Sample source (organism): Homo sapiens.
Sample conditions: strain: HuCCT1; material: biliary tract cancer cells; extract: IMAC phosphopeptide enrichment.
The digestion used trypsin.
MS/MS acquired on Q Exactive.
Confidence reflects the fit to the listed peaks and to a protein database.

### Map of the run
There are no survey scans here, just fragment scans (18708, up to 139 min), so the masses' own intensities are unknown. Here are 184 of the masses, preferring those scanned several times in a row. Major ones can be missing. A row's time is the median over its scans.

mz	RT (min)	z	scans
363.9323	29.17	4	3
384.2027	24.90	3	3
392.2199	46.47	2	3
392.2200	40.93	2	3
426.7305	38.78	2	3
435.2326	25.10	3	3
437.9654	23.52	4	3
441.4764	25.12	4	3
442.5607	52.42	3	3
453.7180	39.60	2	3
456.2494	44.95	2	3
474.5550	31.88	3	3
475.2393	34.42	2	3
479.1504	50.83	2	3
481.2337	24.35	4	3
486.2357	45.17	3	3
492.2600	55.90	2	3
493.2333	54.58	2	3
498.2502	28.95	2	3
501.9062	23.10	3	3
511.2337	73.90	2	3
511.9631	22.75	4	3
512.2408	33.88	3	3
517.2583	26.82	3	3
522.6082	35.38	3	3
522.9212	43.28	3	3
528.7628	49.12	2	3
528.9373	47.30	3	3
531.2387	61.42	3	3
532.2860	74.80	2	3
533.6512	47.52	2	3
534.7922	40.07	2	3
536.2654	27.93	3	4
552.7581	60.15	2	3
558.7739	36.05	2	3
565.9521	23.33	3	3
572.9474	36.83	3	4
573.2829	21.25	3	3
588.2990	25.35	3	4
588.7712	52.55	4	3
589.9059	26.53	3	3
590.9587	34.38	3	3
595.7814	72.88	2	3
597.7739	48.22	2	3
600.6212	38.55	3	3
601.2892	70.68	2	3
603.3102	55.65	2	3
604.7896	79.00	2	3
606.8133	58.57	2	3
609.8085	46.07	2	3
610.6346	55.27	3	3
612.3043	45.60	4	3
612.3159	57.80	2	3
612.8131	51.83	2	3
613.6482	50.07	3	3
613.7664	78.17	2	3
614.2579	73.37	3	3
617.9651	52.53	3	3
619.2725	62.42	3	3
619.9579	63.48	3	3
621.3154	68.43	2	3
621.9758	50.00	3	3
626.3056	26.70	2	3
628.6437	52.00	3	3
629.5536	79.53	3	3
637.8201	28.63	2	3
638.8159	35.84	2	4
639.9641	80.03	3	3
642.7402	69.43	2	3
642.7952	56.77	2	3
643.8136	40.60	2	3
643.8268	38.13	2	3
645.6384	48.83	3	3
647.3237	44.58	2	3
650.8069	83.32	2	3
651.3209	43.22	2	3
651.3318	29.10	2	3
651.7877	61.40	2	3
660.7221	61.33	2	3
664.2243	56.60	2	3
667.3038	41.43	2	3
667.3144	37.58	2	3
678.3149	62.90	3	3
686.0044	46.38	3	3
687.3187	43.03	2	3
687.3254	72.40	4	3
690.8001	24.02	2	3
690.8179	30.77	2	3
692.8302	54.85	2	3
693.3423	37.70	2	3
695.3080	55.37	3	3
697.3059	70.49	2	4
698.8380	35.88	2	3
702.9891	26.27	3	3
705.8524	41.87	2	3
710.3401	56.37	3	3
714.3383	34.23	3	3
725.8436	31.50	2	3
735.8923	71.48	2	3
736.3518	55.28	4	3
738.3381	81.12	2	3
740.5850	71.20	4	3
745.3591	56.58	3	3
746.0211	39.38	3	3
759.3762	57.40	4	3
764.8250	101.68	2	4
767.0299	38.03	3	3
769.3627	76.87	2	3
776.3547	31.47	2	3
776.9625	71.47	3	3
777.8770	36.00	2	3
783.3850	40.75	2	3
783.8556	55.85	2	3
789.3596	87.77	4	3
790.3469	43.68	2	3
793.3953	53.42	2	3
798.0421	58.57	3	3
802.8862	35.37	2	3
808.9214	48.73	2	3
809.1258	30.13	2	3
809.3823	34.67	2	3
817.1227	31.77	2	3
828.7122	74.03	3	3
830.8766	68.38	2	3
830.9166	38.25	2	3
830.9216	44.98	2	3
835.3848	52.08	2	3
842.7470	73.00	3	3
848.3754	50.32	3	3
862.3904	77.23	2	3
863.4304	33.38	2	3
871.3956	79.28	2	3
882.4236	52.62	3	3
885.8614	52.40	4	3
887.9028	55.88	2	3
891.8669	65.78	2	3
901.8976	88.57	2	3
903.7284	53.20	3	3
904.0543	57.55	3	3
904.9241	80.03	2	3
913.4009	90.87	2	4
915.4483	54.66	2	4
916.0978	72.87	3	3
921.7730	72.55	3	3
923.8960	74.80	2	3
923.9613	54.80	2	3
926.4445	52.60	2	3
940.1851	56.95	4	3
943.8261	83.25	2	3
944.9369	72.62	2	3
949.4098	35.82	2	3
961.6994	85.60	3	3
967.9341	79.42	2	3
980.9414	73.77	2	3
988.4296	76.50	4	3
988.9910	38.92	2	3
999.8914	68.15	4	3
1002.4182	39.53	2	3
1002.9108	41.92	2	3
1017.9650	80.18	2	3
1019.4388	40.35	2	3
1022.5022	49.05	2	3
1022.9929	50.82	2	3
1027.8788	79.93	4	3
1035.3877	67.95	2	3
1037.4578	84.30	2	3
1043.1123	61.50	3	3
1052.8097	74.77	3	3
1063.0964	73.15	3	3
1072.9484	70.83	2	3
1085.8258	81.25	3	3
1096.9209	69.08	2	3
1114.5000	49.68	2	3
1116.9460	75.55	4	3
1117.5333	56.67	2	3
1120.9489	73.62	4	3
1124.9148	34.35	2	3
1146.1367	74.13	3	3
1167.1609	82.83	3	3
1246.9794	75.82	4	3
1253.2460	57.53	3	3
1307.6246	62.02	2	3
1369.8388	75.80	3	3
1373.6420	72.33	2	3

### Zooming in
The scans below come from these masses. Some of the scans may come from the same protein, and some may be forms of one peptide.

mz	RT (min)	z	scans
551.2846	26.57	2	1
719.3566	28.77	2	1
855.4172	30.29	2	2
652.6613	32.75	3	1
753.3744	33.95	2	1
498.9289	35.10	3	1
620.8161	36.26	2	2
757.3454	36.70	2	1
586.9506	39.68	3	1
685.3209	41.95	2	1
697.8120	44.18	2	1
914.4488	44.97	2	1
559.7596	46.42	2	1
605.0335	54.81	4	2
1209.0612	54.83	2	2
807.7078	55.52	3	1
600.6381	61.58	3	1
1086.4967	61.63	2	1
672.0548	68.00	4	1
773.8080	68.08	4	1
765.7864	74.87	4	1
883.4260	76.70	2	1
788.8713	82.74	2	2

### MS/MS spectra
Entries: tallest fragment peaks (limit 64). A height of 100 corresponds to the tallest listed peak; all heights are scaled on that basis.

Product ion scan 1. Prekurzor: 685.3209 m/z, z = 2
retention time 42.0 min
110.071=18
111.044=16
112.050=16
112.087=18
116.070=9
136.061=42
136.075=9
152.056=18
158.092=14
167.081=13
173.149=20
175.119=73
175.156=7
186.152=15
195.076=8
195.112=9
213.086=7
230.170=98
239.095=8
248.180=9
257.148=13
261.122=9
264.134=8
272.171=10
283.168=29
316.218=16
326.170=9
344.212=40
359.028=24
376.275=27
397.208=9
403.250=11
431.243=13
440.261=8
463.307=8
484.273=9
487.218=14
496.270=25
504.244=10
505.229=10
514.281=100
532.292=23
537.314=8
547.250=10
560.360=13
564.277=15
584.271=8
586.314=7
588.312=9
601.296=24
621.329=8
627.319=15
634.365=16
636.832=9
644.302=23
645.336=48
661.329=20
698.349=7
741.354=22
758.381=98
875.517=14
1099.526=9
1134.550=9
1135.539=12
Peptide: (+229.16)-NST(+79.97)PPPYER [0.98]
Ion assignments: 514.281 [b3-H3PO4], 230.170 [whole tag], 758.381 [y6], 175.119 [y1], 344.212 [b1], 644.302 [y5-NH3], 741.354 [y6-NH3], 661.329 [y5], 112.087 [R-NH3 immonium], 316.218 [a1], 564.277 [y4], 487.218 [int. PPYE], 158.092 [y1-NH3], 431.243 [b2], 403.250 [a2], 547.250 [y4-NH3], 136.075 [Y immonium], 584.271 [int. PPPYE]

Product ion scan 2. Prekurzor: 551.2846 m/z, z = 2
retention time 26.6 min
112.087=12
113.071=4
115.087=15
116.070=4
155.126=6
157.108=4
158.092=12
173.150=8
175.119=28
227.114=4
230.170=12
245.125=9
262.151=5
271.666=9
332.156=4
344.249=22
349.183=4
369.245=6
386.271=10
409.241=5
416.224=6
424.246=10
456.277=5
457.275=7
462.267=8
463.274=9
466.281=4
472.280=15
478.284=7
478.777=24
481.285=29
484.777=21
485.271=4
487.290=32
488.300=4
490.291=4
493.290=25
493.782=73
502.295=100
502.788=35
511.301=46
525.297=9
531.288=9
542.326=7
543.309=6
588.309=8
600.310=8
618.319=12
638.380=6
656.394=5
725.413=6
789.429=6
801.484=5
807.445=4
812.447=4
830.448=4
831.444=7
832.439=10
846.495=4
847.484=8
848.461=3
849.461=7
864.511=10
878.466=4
Peptide: (+229.16)-RSS(+79.97)LSSR [0.95]
Ion assignments: 502.295 [p-H3PO4(2+)], 175.119 [y1], 618.319 [y6-H3PO4], 158.092 [y1-NH3], 230.170 [whole tag], 112.087 [R-NH3 immonium], 386.271 [b1], 531.288 [y5-H3PO4], 245.125 [y2-NH3], 462.267 [y4], 542.326 [b3-H3PO4], 262.151 [y2], 456.277 [b2-NH3], 349.183 [y3], 332.156 [y3-NH3], 157.108 [y1-H2O]

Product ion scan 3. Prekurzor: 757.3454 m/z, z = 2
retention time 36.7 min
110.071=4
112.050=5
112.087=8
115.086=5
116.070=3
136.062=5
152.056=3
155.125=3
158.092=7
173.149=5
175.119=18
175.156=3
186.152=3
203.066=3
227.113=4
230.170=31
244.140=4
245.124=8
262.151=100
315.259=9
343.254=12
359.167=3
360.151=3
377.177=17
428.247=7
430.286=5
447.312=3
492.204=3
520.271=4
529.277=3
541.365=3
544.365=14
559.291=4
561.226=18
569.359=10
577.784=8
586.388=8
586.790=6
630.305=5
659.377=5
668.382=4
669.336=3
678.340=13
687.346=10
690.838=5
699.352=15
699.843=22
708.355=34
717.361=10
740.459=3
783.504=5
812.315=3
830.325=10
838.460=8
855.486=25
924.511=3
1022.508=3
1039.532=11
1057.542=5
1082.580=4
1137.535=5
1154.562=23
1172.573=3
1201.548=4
Peptide: (+229.16)-ISRPGDS(+79.97)DDSR [0.99]
Ion assignments: 262.151 [y2], 708.355 [p-H3PO4(2+)], 230.170 [whole tag], 855.486 [b6], 1154.562 [b9-H3PO4], 175.119 [y1], 561.226 [y5-H3PO4], 377.177 [y3], 343.254 [b1], 1039.532 [b8-H3PO4], 569.359 [b3-NH3], 830.325 [y8-H3PO4], 315.259 [a1], 586.388 [b3], 838.460 [b6-NH3], 245.124 [y2-NH3], 577.784 [b9-H3PO4(2+)], 112.087 [R-NH3 immonium], 158.092 [y1-NH3], 428.247 [b6(2+)], 430.286 [b2], 520.271 [b8-H3PO4(2+)], 244.140 [y2-H2O], 203.066 [int. DS], 924.511 [b7-H3PO4], 359.167 [y3-H2O], 360.151 [y3-NH3], 492.204 [y4], 740.459 [b5]

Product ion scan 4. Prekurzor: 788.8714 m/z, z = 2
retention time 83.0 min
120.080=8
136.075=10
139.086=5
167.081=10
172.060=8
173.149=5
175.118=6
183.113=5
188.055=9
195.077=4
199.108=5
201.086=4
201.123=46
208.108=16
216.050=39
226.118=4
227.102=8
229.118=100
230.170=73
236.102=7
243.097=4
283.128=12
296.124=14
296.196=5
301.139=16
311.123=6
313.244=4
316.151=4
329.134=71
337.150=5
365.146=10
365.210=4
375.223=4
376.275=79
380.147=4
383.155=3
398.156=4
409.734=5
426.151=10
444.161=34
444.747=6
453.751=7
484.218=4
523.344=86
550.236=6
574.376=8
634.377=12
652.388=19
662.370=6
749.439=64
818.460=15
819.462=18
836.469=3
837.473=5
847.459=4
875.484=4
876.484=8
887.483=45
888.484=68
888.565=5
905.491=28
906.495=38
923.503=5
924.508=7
Peptide: no reliable match

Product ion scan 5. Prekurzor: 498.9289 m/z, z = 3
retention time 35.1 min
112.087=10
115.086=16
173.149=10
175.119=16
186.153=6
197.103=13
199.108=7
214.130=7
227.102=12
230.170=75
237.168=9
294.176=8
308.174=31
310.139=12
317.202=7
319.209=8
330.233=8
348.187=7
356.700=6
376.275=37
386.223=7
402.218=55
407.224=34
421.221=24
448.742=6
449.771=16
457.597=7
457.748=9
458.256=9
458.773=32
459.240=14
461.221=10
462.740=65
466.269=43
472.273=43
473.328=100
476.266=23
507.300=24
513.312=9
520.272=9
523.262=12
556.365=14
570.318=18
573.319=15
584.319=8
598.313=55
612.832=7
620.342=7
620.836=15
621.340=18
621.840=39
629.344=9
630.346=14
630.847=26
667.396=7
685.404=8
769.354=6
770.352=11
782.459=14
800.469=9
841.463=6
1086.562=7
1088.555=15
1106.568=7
Peptide: (+229.16)-GDGRPET(+79.97)PK(+229.16) [0.99]
Ion assignments: 473.328 [y2], 230.170 [whole tag], 462.740 [b7-H3PO4(2+)], 598.313 [b4-NH3], 402.218 [b2], 466.269 [p-H3PO4(3+)], 376.275 [y1], 308.174 [b4(2+)], 421.221 [b6(2+)], 782.459 [y5-H3PO4], 459.240 [b3], 556.365 [y3-H3PO4], 227.102 [int. PE], 112.087 [R-NH3 immonium], 237.168 [y2(2+)], 685.404 [y4-H3PO4], 199.108 [int. PE-CO], 348.187 [b5-NH3(2+)], 214.130 [int. GR], 356.700 [b5(2+)]

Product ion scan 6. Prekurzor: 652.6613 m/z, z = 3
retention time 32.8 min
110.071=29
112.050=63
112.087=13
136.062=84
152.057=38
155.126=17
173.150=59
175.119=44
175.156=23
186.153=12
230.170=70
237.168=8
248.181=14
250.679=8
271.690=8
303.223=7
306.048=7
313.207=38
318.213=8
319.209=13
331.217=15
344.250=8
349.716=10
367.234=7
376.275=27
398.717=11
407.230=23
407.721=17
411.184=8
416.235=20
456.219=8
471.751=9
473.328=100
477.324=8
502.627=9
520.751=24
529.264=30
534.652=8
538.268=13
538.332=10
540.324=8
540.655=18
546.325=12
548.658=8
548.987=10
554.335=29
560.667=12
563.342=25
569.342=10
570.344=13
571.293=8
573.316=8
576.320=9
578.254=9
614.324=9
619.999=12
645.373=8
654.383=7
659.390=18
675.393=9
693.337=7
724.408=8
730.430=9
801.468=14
Peptide: (+229.16)-RRSS(+79.97)DEDAAGEPK(+229.16) [0.55]; alternatively (+229.16)-RRS(+79.97)SDEDAAGEPK(+229.16) [0.35]
Ion assignments (best match): 473.328 [y2], 230.170 [whole tag], 529.264 [b7-H3PO4(2+)], 376.275 [y1], 407.230 [b5-H3PO4(2+)], 659.390 [y4], 801.468 [y6], 112.087 [R-NH3 immonium], 619.999 [p-H3PO4(3+)], 349.716 [b4-H3PO4(2+)], 578.254 [b7(2+)], 730.430 [y5], 471.751 [b6-H3PO4(2+)], 456.219 [b5(2+)], 271.690 [b2(2+)], 237.168 [y2(2+)], 693.337 [b11-H3PO4(2+)]

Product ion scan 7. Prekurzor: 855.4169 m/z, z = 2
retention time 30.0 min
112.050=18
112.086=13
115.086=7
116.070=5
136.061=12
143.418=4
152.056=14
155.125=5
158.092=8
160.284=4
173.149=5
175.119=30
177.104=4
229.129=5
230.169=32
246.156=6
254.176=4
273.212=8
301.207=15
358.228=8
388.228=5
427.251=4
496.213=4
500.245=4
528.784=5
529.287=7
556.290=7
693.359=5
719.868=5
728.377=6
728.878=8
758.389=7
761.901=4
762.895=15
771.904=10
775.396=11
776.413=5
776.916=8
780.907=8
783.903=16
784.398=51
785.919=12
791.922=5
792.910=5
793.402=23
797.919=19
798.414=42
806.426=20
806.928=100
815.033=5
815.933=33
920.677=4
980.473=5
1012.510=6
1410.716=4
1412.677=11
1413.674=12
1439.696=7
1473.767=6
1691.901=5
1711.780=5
Peptide: not identified

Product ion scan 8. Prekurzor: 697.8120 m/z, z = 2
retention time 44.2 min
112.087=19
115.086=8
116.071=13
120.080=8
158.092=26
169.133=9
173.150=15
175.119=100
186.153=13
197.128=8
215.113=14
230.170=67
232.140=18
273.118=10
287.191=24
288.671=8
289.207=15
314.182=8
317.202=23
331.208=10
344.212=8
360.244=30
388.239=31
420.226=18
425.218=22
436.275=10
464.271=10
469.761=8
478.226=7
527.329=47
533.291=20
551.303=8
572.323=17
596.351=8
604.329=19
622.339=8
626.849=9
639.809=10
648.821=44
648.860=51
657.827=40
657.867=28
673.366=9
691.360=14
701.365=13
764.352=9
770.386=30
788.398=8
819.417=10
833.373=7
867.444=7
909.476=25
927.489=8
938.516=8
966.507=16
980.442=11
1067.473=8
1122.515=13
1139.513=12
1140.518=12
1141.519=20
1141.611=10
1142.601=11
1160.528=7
Peptide: (+229.16)-SFSAS(+79.97)QSTDR [0.85]; alternatively (+229.16)-SFS(+79.97)ASQSTDR [0.15]
Ion assignments (best match): 175.119 [y1], 230.170 [whole tag], 648.821 [p-H3PO4(2+)], 158.092 [y1-NH3], 317.202 [b1], 533.291 [b3-H2O], 604.329 [b4-H2O], 112.087 [R-NH3 immonium], 289.207 [a1], 691.360 [b5-H3PO4], 980.442 [y9-H3PO4], 436.275 [a2], 819.417 [b6-H3PO4], 273.118 [y2-NH3], 464.271 [b2], 622.339 [b4], 551.303 [b3], 120.080 [F immonium], 833.373 [y8-H3PO4], 478.226 [y4]

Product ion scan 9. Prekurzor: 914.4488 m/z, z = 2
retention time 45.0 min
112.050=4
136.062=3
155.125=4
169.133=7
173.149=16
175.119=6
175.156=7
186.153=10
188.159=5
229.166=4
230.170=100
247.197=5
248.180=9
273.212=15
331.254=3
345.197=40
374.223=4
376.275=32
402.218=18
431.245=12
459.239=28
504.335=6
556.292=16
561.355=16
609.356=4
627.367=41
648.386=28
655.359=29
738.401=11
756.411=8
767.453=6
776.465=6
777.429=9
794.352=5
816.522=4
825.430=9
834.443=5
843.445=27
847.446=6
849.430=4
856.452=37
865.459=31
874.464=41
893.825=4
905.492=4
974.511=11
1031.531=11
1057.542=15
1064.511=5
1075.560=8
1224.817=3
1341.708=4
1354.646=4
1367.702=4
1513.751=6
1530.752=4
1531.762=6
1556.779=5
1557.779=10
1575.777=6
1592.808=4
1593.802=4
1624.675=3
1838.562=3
Peptide: (+229.16)-DGGPVTS(+79.97)QESGQK(+229.16) [0.98]
Ion assignments: 230.170 [whole tag], 627.367 [a5], 345.197 [b1], 376.275 [y1], 865.459 [p-H3PO4(2+)], 655.359 [b5], 459.239 [b3], 648.386 [y4], 402.218 [b2], 556.292 [b4], 561.355 [y3], 431.245 [a3], 738.401 [b6-H2O], 974.511 [y7-H3PO4], 777.429 [y5], 825.430 [b7-H3PO4], 1075.560 [y8-H3PO4], 756.411 [b6], 504.335 [y2], 374.223 [a2], 1354.646 [b12-H3PO4], 905.492 [y6]

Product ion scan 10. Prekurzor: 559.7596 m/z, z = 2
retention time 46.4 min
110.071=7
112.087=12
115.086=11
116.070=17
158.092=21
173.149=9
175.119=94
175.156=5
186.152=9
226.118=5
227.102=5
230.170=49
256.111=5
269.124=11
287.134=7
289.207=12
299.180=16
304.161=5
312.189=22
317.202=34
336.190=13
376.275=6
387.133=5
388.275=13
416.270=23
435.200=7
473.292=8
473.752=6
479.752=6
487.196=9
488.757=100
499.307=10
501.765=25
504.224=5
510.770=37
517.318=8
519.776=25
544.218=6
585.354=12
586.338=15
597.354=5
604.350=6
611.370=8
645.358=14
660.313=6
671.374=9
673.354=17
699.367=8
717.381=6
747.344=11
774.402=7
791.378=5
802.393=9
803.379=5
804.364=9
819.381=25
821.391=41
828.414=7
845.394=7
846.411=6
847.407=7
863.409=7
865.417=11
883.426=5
Peptide: (+229.16)-SVTS(+79.97)MER [0.98]
Ion assignments: 175.119 [y1], 230.170 [whole tag], 510.770 [p-H3PO4(2+)], 317.202 [b1], 416.270 [b2], 158.092 [y1-NH3], 586.338 [b4-H3PO4], 388.275 [a2], 112.087 [R-NH3 immonium], 289.207 [a1], 499.307 [b3-H2O], 517.318 [b3], 287.134 [y2-NH3], 435.200 [y3], 717.381 [b5-H3PO4], 504.224 [y4-H3PO4], 304.161 [y2]

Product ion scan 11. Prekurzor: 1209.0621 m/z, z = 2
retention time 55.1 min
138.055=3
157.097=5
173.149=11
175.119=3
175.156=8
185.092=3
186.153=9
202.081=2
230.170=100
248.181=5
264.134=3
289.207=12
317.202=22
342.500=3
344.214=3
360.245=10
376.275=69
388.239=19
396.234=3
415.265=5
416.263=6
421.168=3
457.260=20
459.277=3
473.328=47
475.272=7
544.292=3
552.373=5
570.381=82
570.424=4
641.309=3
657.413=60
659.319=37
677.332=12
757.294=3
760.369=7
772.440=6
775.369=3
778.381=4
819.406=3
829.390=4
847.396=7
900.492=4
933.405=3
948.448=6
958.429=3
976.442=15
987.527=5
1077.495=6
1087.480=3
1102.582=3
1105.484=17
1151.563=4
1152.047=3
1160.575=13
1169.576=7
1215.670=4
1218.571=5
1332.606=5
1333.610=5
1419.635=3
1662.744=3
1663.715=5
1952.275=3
Peptide: (+229.16)-SASSDTS(+79.97)EELNSQDSPPK(+229.16) [0.85]; alternatively (+229.16)-SASS(+79.97)DTSEELNSQDSPPK(+229.16) [0.05]; alternatively (+229.16)-SASSDT(+79.97)SEELNSQDSPPK(+229.16) [0.05]
Ion assignments (best match): 230.170 [whole tag], 570.381 [y3], 376.275 [y1], 657.413 [y4], 473.328 [y2], 659.319 [b5-H2O], 317.202 [b1], 457.260 [b3-H2O], 388.239 [b2], 1105.484 [b9-H3PO4], 976.442 [b8-H3PO4], 289.207 [a1], 677.332 [b5], 360.245 [a2], 760.369 [b6-H2O], 847.396 [b7-H3PO4], 475.272 [b3], 772.440 [y5], 1333.610 [b11-H3PO4 M+1], 987.527 [y7], 157.097 [int. SP-CO], 552.373 [y3-H2O], 1218.571 [b10-H3PO4], 1332.606 [b11-H3PO4], 900.492 [y6], 778.381 [b6], 1419.635 [b12-H3PO4], 185.092 [int. SP], 544.292 [b4-H2O], 202.081 [int. NS]

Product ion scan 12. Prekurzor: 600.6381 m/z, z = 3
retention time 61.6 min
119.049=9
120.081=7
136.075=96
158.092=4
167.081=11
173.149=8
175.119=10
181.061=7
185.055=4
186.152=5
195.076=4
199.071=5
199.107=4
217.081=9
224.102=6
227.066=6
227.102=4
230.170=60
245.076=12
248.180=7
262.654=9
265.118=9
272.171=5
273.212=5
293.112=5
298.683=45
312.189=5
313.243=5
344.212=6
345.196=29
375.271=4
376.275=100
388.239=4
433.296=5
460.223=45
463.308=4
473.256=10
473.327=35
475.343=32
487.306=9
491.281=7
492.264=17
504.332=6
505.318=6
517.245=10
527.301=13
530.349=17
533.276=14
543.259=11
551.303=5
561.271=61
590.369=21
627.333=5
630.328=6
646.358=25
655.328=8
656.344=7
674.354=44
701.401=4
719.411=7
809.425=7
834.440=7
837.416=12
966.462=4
Peptide: (+229.16)-DDTIYEDEDVK(+229.16) [0.99]
Ion assignments: 376.275 [y1], 136.075 [Y immonium], 561.271 [b3], 230.170 [whole tag], 460.223 [b2], 674.354 [b4], 475.343 [y2], 345.196 [b1], 646.358 [a4], 590.369 [y3], 533.276 [a3], 245.076 [int. ED], 837.416 [b5], 543.259 [b3-H2O], 265.118 [int. YE-CO], 217.081 [int. DT], 834.440 [y5], 719.411 [y4], 656.344 [b4-H2O], 809.425 [a5], 227.066 [int. ED-H2O], 293.112 [int. YE], 199.071 [int. DT-H2O], 701.401 [y4-H2O], 966.462 [b6]

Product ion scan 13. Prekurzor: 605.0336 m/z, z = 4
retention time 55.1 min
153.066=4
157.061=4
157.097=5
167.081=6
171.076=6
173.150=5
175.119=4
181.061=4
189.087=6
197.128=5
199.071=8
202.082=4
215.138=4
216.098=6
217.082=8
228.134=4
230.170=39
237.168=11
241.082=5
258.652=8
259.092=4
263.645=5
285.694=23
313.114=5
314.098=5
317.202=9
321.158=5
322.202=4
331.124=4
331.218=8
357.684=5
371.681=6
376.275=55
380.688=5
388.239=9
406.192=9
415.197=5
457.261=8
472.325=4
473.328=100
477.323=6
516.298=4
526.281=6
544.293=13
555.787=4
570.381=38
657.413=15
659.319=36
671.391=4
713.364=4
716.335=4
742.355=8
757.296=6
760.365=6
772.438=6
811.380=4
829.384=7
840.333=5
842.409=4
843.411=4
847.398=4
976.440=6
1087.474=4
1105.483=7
The same neutral mass as scan 11, at another charge and at about the same time. A modification may sit on another residue here, which would move the fragments between the two sites. The peaks in common include that scan's b1, b2, y1, y2, y3, y4 and y5.
Peptide: (+229.16)-SAS(+79.97)SDTSEELNSQDSPPK(+229.16) [0.80]; alternatively (+229.16)-SASS(+79.97)DTSEELNSQDSPPK(+229.16) [0.15]
Ion assignments (best match): 473.328 [y2], 376.275 [y1], 230.170 [whole tag], 570.381 [y3], 659.319 [b5-H3PO4], 285.694 [y3(2+)], 657.413 [y4], 544.293 [b4-H3PO4], 237.168 [y2(2+)], 317.202 [b1], 388.239 [b2], 457.261 [b3-H3PO4], 199.071 [int. DT-H2O], 217.082 [int. DT], 1105.483 [b9-H3PO4], 760.365 [b6-H3PO4], 171.076 [int. TS-H2O], 757.296 [b5], 216.098 [int. SQ], 976.440 [b8-H3PO4], 189.087 [int. TS], 772.438 [y5], 241.082 [int. EE-H2O], 313.114 [int. SQD-H2O], 840.333 [b6-H2O], 228.134 [int. LN], 202.082 [int. NS], 259.092 [int. EE], 331.124 [int. SQD], 847.398 [b7-H3PO4]

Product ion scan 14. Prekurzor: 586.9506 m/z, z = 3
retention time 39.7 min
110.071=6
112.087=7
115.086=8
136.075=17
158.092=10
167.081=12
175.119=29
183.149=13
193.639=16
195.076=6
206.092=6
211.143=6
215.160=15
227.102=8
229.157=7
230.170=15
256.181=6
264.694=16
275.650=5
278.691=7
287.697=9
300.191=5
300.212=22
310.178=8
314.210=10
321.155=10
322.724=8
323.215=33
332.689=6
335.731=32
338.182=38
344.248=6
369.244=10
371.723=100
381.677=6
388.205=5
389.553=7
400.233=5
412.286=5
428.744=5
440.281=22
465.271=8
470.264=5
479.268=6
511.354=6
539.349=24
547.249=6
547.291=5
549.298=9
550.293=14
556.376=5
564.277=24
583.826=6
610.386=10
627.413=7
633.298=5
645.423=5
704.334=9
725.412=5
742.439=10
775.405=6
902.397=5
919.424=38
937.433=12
Peptide: (+229.16)-RAVAN(+0.98)GGT(+79.97)ASPEYR [0.90]
Ion assignments: 371.723 [b5(2+)], 338.182 [y2], 919.424 [y9-H3PO4], 175.119 [y1], 564.277 [y4], 539.349 [b3-NH3], 440.281 [b2-NH3], 136.075 [Y immonium], 193.639 [b1(2+)], 230.170 [whole tag], 314.210 [b4(2+)], 742.439 [b5], 321.155 [y2-NH3], 158.092 [y1-NH3], 610.386 [b4-NH3], 549.298 [b10-H3PO4(2+)], 704.334 [y6-H2O], 227.102 [int. PE], 278.691 [b3(2+)], 112.087 [R-NH3 immonium], 229.157 [b2(2+)], 627.413 [b4], 547.249 [y4-NH3], 428.744 [b7(2+)], 556.376 [b3], 633.298 [y5-H2O], 400.233 [b6(2+)], 725.412 [b5-NH3], 470.264 [b8-H3PO4(2+)]

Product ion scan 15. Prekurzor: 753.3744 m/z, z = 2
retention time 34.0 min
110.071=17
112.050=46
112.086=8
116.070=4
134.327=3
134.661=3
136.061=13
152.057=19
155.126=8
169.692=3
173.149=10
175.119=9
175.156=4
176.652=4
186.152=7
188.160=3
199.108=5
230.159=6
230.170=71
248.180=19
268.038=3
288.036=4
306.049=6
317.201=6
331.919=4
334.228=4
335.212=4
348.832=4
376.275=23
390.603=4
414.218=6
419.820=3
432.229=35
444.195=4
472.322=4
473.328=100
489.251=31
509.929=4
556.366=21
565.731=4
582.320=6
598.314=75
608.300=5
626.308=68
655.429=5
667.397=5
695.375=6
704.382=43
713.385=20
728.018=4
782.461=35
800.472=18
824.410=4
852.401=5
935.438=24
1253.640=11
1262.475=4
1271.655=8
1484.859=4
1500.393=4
Peptide: (+229.16)-SDGHPET(+79.97)PK(+229.16) [0.99]
Ion assignments: 473.328 [y2], 598.314 [a4], 230.170 [whole tag], 626.308 [b4], 704.382 [p-H3PO4(2+)], 782.461 [y5-H3PO4], 432.229 [b2], 489.251 [b3], 935.438 [b7-H3PO4], 376.275 [y1], 556.366 [y3-H3PO4], 110.071 [H immonium], 317.201 [b1], 414.218 [b2-H2O], 608.300 [b4-H2O], 852.401 [b6], 824.410 [a6]

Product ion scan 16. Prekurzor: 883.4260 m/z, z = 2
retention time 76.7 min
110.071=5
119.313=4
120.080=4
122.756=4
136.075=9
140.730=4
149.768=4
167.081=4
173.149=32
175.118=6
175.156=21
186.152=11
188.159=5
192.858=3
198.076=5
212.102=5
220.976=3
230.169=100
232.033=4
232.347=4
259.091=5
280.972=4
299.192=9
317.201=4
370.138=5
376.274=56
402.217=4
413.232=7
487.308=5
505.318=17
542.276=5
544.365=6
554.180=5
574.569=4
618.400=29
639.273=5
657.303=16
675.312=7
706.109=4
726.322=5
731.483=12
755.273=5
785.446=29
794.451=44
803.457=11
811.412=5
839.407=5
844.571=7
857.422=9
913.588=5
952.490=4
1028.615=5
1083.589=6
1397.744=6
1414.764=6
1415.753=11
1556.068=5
Peptide: (+229.16)-S(+79.97)NEDS(+79.97)LILEK(+229.16) [0.99]
Ion assignments: 230.169 [whole tag], 376.274 [y1], 618.400 [y3], 505.318 [y2], 657.303 [b4-H3PO4], 731.483 [y4], 844.571 [y5], 413.232 [b2-H3PO4], 542.276 [b3-H3PO4], 1028.615 [y7-H3PO4], 487.308 [y2-H2O], 913.588 [y6-H3PO4], 755.273 [b4]

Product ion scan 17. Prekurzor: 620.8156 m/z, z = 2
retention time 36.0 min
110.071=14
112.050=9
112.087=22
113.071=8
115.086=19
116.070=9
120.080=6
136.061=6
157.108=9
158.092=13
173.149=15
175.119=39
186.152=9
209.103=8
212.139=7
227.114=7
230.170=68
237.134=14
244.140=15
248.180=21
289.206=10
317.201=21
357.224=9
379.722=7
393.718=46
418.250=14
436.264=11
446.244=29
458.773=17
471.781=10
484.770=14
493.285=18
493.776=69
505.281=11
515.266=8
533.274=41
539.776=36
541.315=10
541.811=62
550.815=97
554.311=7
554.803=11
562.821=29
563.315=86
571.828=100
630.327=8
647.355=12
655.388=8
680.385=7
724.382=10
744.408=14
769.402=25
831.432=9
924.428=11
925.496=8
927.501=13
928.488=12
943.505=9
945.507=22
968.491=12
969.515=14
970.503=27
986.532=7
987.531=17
Peptide: (+229.16)-SESPRLS(+79.97)R [0.99]
Ion assignments: 571.828 [p-H3PO4(2+)], 230.170 [whole tag], 393.718 [b5(2+)], 533.274 [b3], 175.119 [y1], 446.244 [b2], 769.402 [b5-NH3], 112.087 [R-NH3 immonium], 317.201 [b1], 244.140 [y2-H3PO4], 418.250 [a2], 484.770 [b7-H3PO4(2+)], 158.092 [y1-NH3], 505.281 [a3], 924.428 [y7], 289.206 [a1], 157.108 [y1-H2O], 357.224 [y3-H3PO4], 630.327 [b4], 515.266 [b3-H2O]

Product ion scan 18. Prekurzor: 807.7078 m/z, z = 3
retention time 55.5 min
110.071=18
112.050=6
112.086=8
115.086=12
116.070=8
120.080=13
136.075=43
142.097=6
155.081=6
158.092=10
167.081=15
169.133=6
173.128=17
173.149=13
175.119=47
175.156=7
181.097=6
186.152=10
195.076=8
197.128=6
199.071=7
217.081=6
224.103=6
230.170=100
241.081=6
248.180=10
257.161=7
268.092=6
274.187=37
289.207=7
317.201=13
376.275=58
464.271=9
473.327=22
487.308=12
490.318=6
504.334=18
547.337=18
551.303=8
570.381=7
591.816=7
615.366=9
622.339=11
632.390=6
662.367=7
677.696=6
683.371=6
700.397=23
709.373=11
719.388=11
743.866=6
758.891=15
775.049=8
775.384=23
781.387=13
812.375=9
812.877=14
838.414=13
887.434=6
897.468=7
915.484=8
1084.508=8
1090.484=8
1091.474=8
Peptide: (+229.16)-SFSASQ(+0.98)S(+79.97)TDREGASPVTEVR [0.45]; alternatively (+229.16)-SFSASQSTDREGAS(+79.97)PVTEVR isolated at M+1 [0.40]
Ion assignments (best match): 230.170 [whole tag], 175.119 [y1], 274.187 [y2], 700.397 [y6], 812.877 [b14-H3PO4(2+) M+1], 838.414 [b6], 120.080 [F immonium], 317.201 [b1], 622.339 [b4], 709.373 [b5], 158.092 [y1-NH3], 464.271 [b2], 812.375 [b14-H3PO4(2+)], 112.086 [R-NH3 immonium], 775.049 [p-H3PO4(3+)], 551.303 [b3], 915.484 [y9], 257.161 [y2-NH3], 289.207 [a1], 591.816 [y11-H2O(2+)], 683.371 [y6-NH3]

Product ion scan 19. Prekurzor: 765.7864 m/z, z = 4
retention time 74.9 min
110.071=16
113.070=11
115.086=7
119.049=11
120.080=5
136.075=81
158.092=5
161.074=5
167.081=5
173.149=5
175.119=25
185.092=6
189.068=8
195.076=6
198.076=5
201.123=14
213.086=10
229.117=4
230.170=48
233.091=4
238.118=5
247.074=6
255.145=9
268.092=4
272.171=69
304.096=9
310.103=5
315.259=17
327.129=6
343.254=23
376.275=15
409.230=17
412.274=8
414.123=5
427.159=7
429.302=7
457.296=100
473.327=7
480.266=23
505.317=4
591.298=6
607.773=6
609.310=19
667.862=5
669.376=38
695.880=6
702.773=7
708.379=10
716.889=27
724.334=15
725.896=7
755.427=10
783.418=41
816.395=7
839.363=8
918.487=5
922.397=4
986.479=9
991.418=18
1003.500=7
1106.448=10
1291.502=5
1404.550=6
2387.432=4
Peptide: (+229.16)-INPDNYGMDLNS(+79.97)DDS(+79.97)T(+79.97)DDEAHPR [0.85]
Ion assignments: 457.296 [b2], 136.075 [Y immonium], 272.171 [y2], 230.170 [whole tag], 783.418 [b5], 669.376 [b4], 175.119 [y1], 343.254 [b1], 480.266 [y4], 609.310 [y5], 409.230 [y3], 315.259 [a1], 110.071 [H immonium], 724.334 [y6], 201.123 [int. DL-CO], 755.427 [a5], 213.086 [int. PD], 255.145 [y2-NH3], 304.096 [int. GMD], 986.479 [b7-NH3], 189.068 [int. GM], 839.363 [y7], 1003.500 [b7], 429.302 [a2], 591.298 [y5-H2O], 247.074 [int. MD], 185.092 [int. PD-CO], 327.129 [int. NPD], 161.074 [int. GM-CO], 158.092 [y1-NH3], 922.397 [y8-H3PO4], 229.117 [int. DL]

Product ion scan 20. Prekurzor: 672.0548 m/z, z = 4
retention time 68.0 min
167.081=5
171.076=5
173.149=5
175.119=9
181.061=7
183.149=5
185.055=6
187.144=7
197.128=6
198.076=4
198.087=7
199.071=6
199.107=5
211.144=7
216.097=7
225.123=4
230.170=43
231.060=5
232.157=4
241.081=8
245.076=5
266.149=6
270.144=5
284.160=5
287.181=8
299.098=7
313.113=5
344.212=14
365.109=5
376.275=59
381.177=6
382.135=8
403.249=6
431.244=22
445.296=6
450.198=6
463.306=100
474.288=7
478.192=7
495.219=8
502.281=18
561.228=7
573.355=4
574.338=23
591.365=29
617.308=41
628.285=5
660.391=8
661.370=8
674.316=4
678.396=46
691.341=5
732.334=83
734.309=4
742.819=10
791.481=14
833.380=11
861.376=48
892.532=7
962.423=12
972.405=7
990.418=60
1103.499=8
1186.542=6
Peptide: (+229.16)-NSADDEELT(+79.97)NDS(+79.97)LTLSQSK(+229.16) [0.90]; alternatively (+229.16)-NSADDEELTNDS(+79.97)LT(+79.97)LSQSK(+229.16) [0.05]
Ion assignments (best match): 463.306 [y2], 732.334 [b5], 990.418 [b7], 376.275 [y1], 861.376 [b6], 678.396 [y4], 230.170 [whole tag], 617.308 [b4], 591.365 [y3], 574.338 [y3-NH3], 431.244 [b2], 502.281 [b3], 791.481 [y5], 344.212 [b1], 962.423 [a7], 833.380 [a6], 661.370 [y4-NH3], 287.181 [y3-H2O(2+)], 495.219 [int. S(+79.97)LTL], 382.135 [int. S(+79.97)LT], 1103.499 [b8], 660.391 [y4-H2O], 198.087 [int. SQ-H2O], 216.097 [int. SQ], 972.405 [b7-H2O], 892.532 [y6], 474.288 [a3], 1186.542 [b9-H3PO4], 445.296 [y2-H2O], 403.249 [a2], 245.076 [int. DE], 231.060 [int. DD], 232.157 [y2(2+)], 573.355 [y3-H2O]

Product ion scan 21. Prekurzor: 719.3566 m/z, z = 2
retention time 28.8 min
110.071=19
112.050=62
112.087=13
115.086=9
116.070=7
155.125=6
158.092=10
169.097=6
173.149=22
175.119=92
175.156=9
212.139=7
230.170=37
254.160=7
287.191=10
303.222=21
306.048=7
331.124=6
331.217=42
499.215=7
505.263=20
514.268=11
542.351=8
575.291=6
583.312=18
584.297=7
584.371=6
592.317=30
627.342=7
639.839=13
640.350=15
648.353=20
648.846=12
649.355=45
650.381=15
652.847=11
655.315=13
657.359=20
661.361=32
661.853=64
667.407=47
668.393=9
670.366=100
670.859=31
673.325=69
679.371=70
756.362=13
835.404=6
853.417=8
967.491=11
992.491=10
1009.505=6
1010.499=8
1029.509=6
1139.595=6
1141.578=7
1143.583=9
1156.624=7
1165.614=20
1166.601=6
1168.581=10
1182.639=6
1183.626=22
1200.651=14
Peptide: (+229.16)-TPRT(+79.97)PASQDR [0.80]; alternatively (+229.16)-TPRTPAS(+79.97)QDR [0.10]
Ion assignments (best match): 670.366 [p-H3PO4(2+)], 175.119 [y1], 673.325 [y6], 667.407 [b4-H3PO4], 331.217 [b1], 230.170 [whole tag], 303.222 [a1], 1165.614 [b9-H3PO4], 505.263 [y9-H3PO4(2+)], 583.312 [b9-H3PO4(2+)], 655.315 [y6-H2O], 756.362 [y7-H3PO4], 112.087 [R-NH3 immonium], 158.092 [y1-NH3], 499.215 [int. PASQD], 1009.505 [y9-H3PO4], 584.371 [b3], 331.124 [int. SQD]

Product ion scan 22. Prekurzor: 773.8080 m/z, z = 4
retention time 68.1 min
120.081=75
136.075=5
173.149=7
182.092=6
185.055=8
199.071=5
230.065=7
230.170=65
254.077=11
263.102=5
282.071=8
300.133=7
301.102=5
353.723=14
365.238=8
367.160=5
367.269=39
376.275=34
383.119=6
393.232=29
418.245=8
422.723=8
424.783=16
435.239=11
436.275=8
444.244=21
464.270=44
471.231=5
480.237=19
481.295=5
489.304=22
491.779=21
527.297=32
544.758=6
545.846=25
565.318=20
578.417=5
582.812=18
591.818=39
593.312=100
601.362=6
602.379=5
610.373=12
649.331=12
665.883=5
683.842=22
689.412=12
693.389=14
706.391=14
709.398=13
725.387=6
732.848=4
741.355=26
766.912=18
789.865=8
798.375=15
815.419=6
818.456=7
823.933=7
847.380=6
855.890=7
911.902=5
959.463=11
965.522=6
Peptide: (+229.16)-YAEIS(+79.97)S(+79.97)DEDNDS(+79.97)DEAFESSRK(+229.16) [0.95]
Ion assignments: 593.312 [b3], 120.081 [F immonium], 230.170 [whole tag], 464.270 [b2], 591.818 [y8(2+)], 376.275 [y1], 527.297 [y7(2+)], 393.232 [b1], 741.355 [y11-H3PO4(2+)], 683.842 [y10-H3PO4(2+)], 491.779 [y6(2+)], 565.318 [a3], 582.812 [y8-H2O(2+)], 798.375 [y12-H3PO4(2+)], 706.391 [b4], 353.723 [y4(2+)], 689.412 [y4-NH3], 649.331 [y9(2+)], 418.245 [y5(2+)], 436.275 [a2], 365.238 [a1], 855.890 [y13-H3PO4(2+)], 818.456 [y5-NH3], 965.522 [y6-NH3], 602.379 [y3-NH3], 136.075 [Y immonium]

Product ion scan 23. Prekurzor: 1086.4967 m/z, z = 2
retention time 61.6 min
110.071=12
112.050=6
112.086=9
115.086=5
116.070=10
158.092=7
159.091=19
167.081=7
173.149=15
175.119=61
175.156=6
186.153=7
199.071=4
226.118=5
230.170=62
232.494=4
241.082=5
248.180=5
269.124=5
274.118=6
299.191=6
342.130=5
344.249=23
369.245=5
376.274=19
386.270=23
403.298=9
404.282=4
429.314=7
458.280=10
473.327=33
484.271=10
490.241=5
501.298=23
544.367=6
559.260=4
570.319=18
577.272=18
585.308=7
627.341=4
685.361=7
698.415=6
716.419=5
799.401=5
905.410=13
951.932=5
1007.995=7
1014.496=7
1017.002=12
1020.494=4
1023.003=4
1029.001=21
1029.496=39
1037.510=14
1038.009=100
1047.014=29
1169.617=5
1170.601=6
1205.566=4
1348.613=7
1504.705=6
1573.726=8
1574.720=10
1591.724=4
Peptide: (+229.16)-RDS(+79.97)GVGSGLEAQESWER [0.99]
Ion assignments: 230.170 [whole tag], 175.119 [y1], 501.298 [b2], 386.270 [b1], 159.091 [W immonium], 570.319 [b3-H3PO4], 577.272 [y4], 1037.510 [p-H3PO4(2+)], 905.410 [y7], 484.271 [b2-NH3], 1574.720 [y15-H3PO4 M+1], 112.086 [R-NH3 immonium], 1573.726 [y15-H3PO4], 585.308 [b10-H3PO4(2+)], 158.092 [y1-NH3], 1348.613 [y12], 1504.705 [y14], 1169.617 [b10-H3PO4], 490.241 [y3], 627.341 [b4-H3PO4], 559.260 [y4-H2O]

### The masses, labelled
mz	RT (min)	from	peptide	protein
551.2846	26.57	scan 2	(+229.16)-RSS(+79.97)LSSR	NUP133 (or a close relative)
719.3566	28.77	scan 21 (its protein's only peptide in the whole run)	(+229.16)-TPRT(+79.97)PASQDR (site uncertain)	CDC5L (rests on one peptide)
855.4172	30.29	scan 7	unlabelled	-
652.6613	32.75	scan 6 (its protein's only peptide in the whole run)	(+229.16)-RRSS(+79.97)DEDAAGEPK(+229.16) (site uncertain)	POLR3C (rests on one peptide)
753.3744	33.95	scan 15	(+229.16)-SDGHPET(+79.97)PK(+229.16)	NIPBL
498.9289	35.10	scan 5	(+229.16)-GDGRPET(+79.97)PK(+229.16)	NIPBL
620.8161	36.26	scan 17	(+229.16)-SESPRLS(+79.97)R	PHLDB1
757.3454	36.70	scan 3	(+229.16)-ISRPGDS(+79.97)DDSR	HNRNPL
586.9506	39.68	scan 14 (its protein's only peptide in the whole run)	(+229.16)-RAVAN(+0.98)GGT(+79.97)ASPEYR	ARHGEF26 (rests on one peptide)
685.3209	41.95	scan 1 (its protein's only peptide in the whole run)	(+229.16)-NST(+79.97)PPPYER	RBM14 (rests on one peptide)
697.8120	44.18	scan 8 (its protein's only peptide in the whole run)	(+229.16)-SFSAS(+79.97)QSTDR (site uncertain)	ZBTB21 (rests on one peptide)
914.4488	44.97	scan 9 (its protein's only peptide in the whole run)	(+229.16)-DGGPVTS(+79.97)QESGQK(+229.16)	FANCD2 (rests on one peptide)
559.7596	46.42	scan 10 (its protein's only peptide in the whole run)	(+229.16)-SVTS(+79.97)MER	FER (rests on one peptide)
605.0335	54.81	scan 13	(+229.16)-SAS(+79.97)SDTSEELNSQDSPPK(+229.16) (site uncertain)	NHERF1
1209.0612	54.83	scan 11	(+229.16)-SASSDTS(+79.97)EELNSQDSPPK(+229.16) (site uncertain)	NHERF1
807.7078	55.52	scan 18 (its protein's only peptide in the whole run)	(+229.16)-SFSASQ(+0.98)S(+79.97)TDREGASPVTEVR (modification uncertain)	ZBTB21 (rests on one peptide)
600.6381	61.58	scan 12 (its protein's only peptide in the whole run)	(+229.16)-DDTIYEDEDVK(+229.16)	UQCRB (rests on one peptide)
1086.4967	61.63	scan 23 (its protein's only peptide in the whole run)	(+229.16)-RDS(+79.97)GVGSGLEAQESWER	SCAP (rests on one peptide)
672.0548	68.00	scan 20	(+229.16)-NSADDEELT(+79.97)NDS(+79.97)LTLSQSK(+229.16) (site uncertain)	PHF14
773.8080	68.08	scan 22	(+229.16)-YAEIS(+79.97)S(+79.97)DEDNDS(+79.97)DEAFESSRK(+229.16)	NIPBL
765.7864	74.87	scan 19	(+229.16)-INPDNYGMDLNS(+79.97)DDS(+79.97)T(+79.97)DDEAHPR	INCENP
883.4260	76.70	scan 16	(+229.16)-S(+79.97)NEDS(+79.97)LILEK(+229.16)	PHF14
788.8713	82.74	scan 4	unlabelled	-

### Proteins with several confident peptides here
- Scans 5, 15 and 22: 3 peptides of Nipped-B-like protein (NIPBL, Q6KC79). These scans cover residues 718-726, 729-737 and 1085-1105 of its 2804 residues.
- Scans 8 and 18: 2 peptides of Zinc finger and BTB domain-containing protein 21 (ZBTB21, Q9ULJ3). These scans cover residues 409-428 of its 1066 residues.
- Scans 16 and 20: 2 peptides of PHD finger protein 14 (PHF14, O94880). These scans cover residues 279-307 of its 948 residues.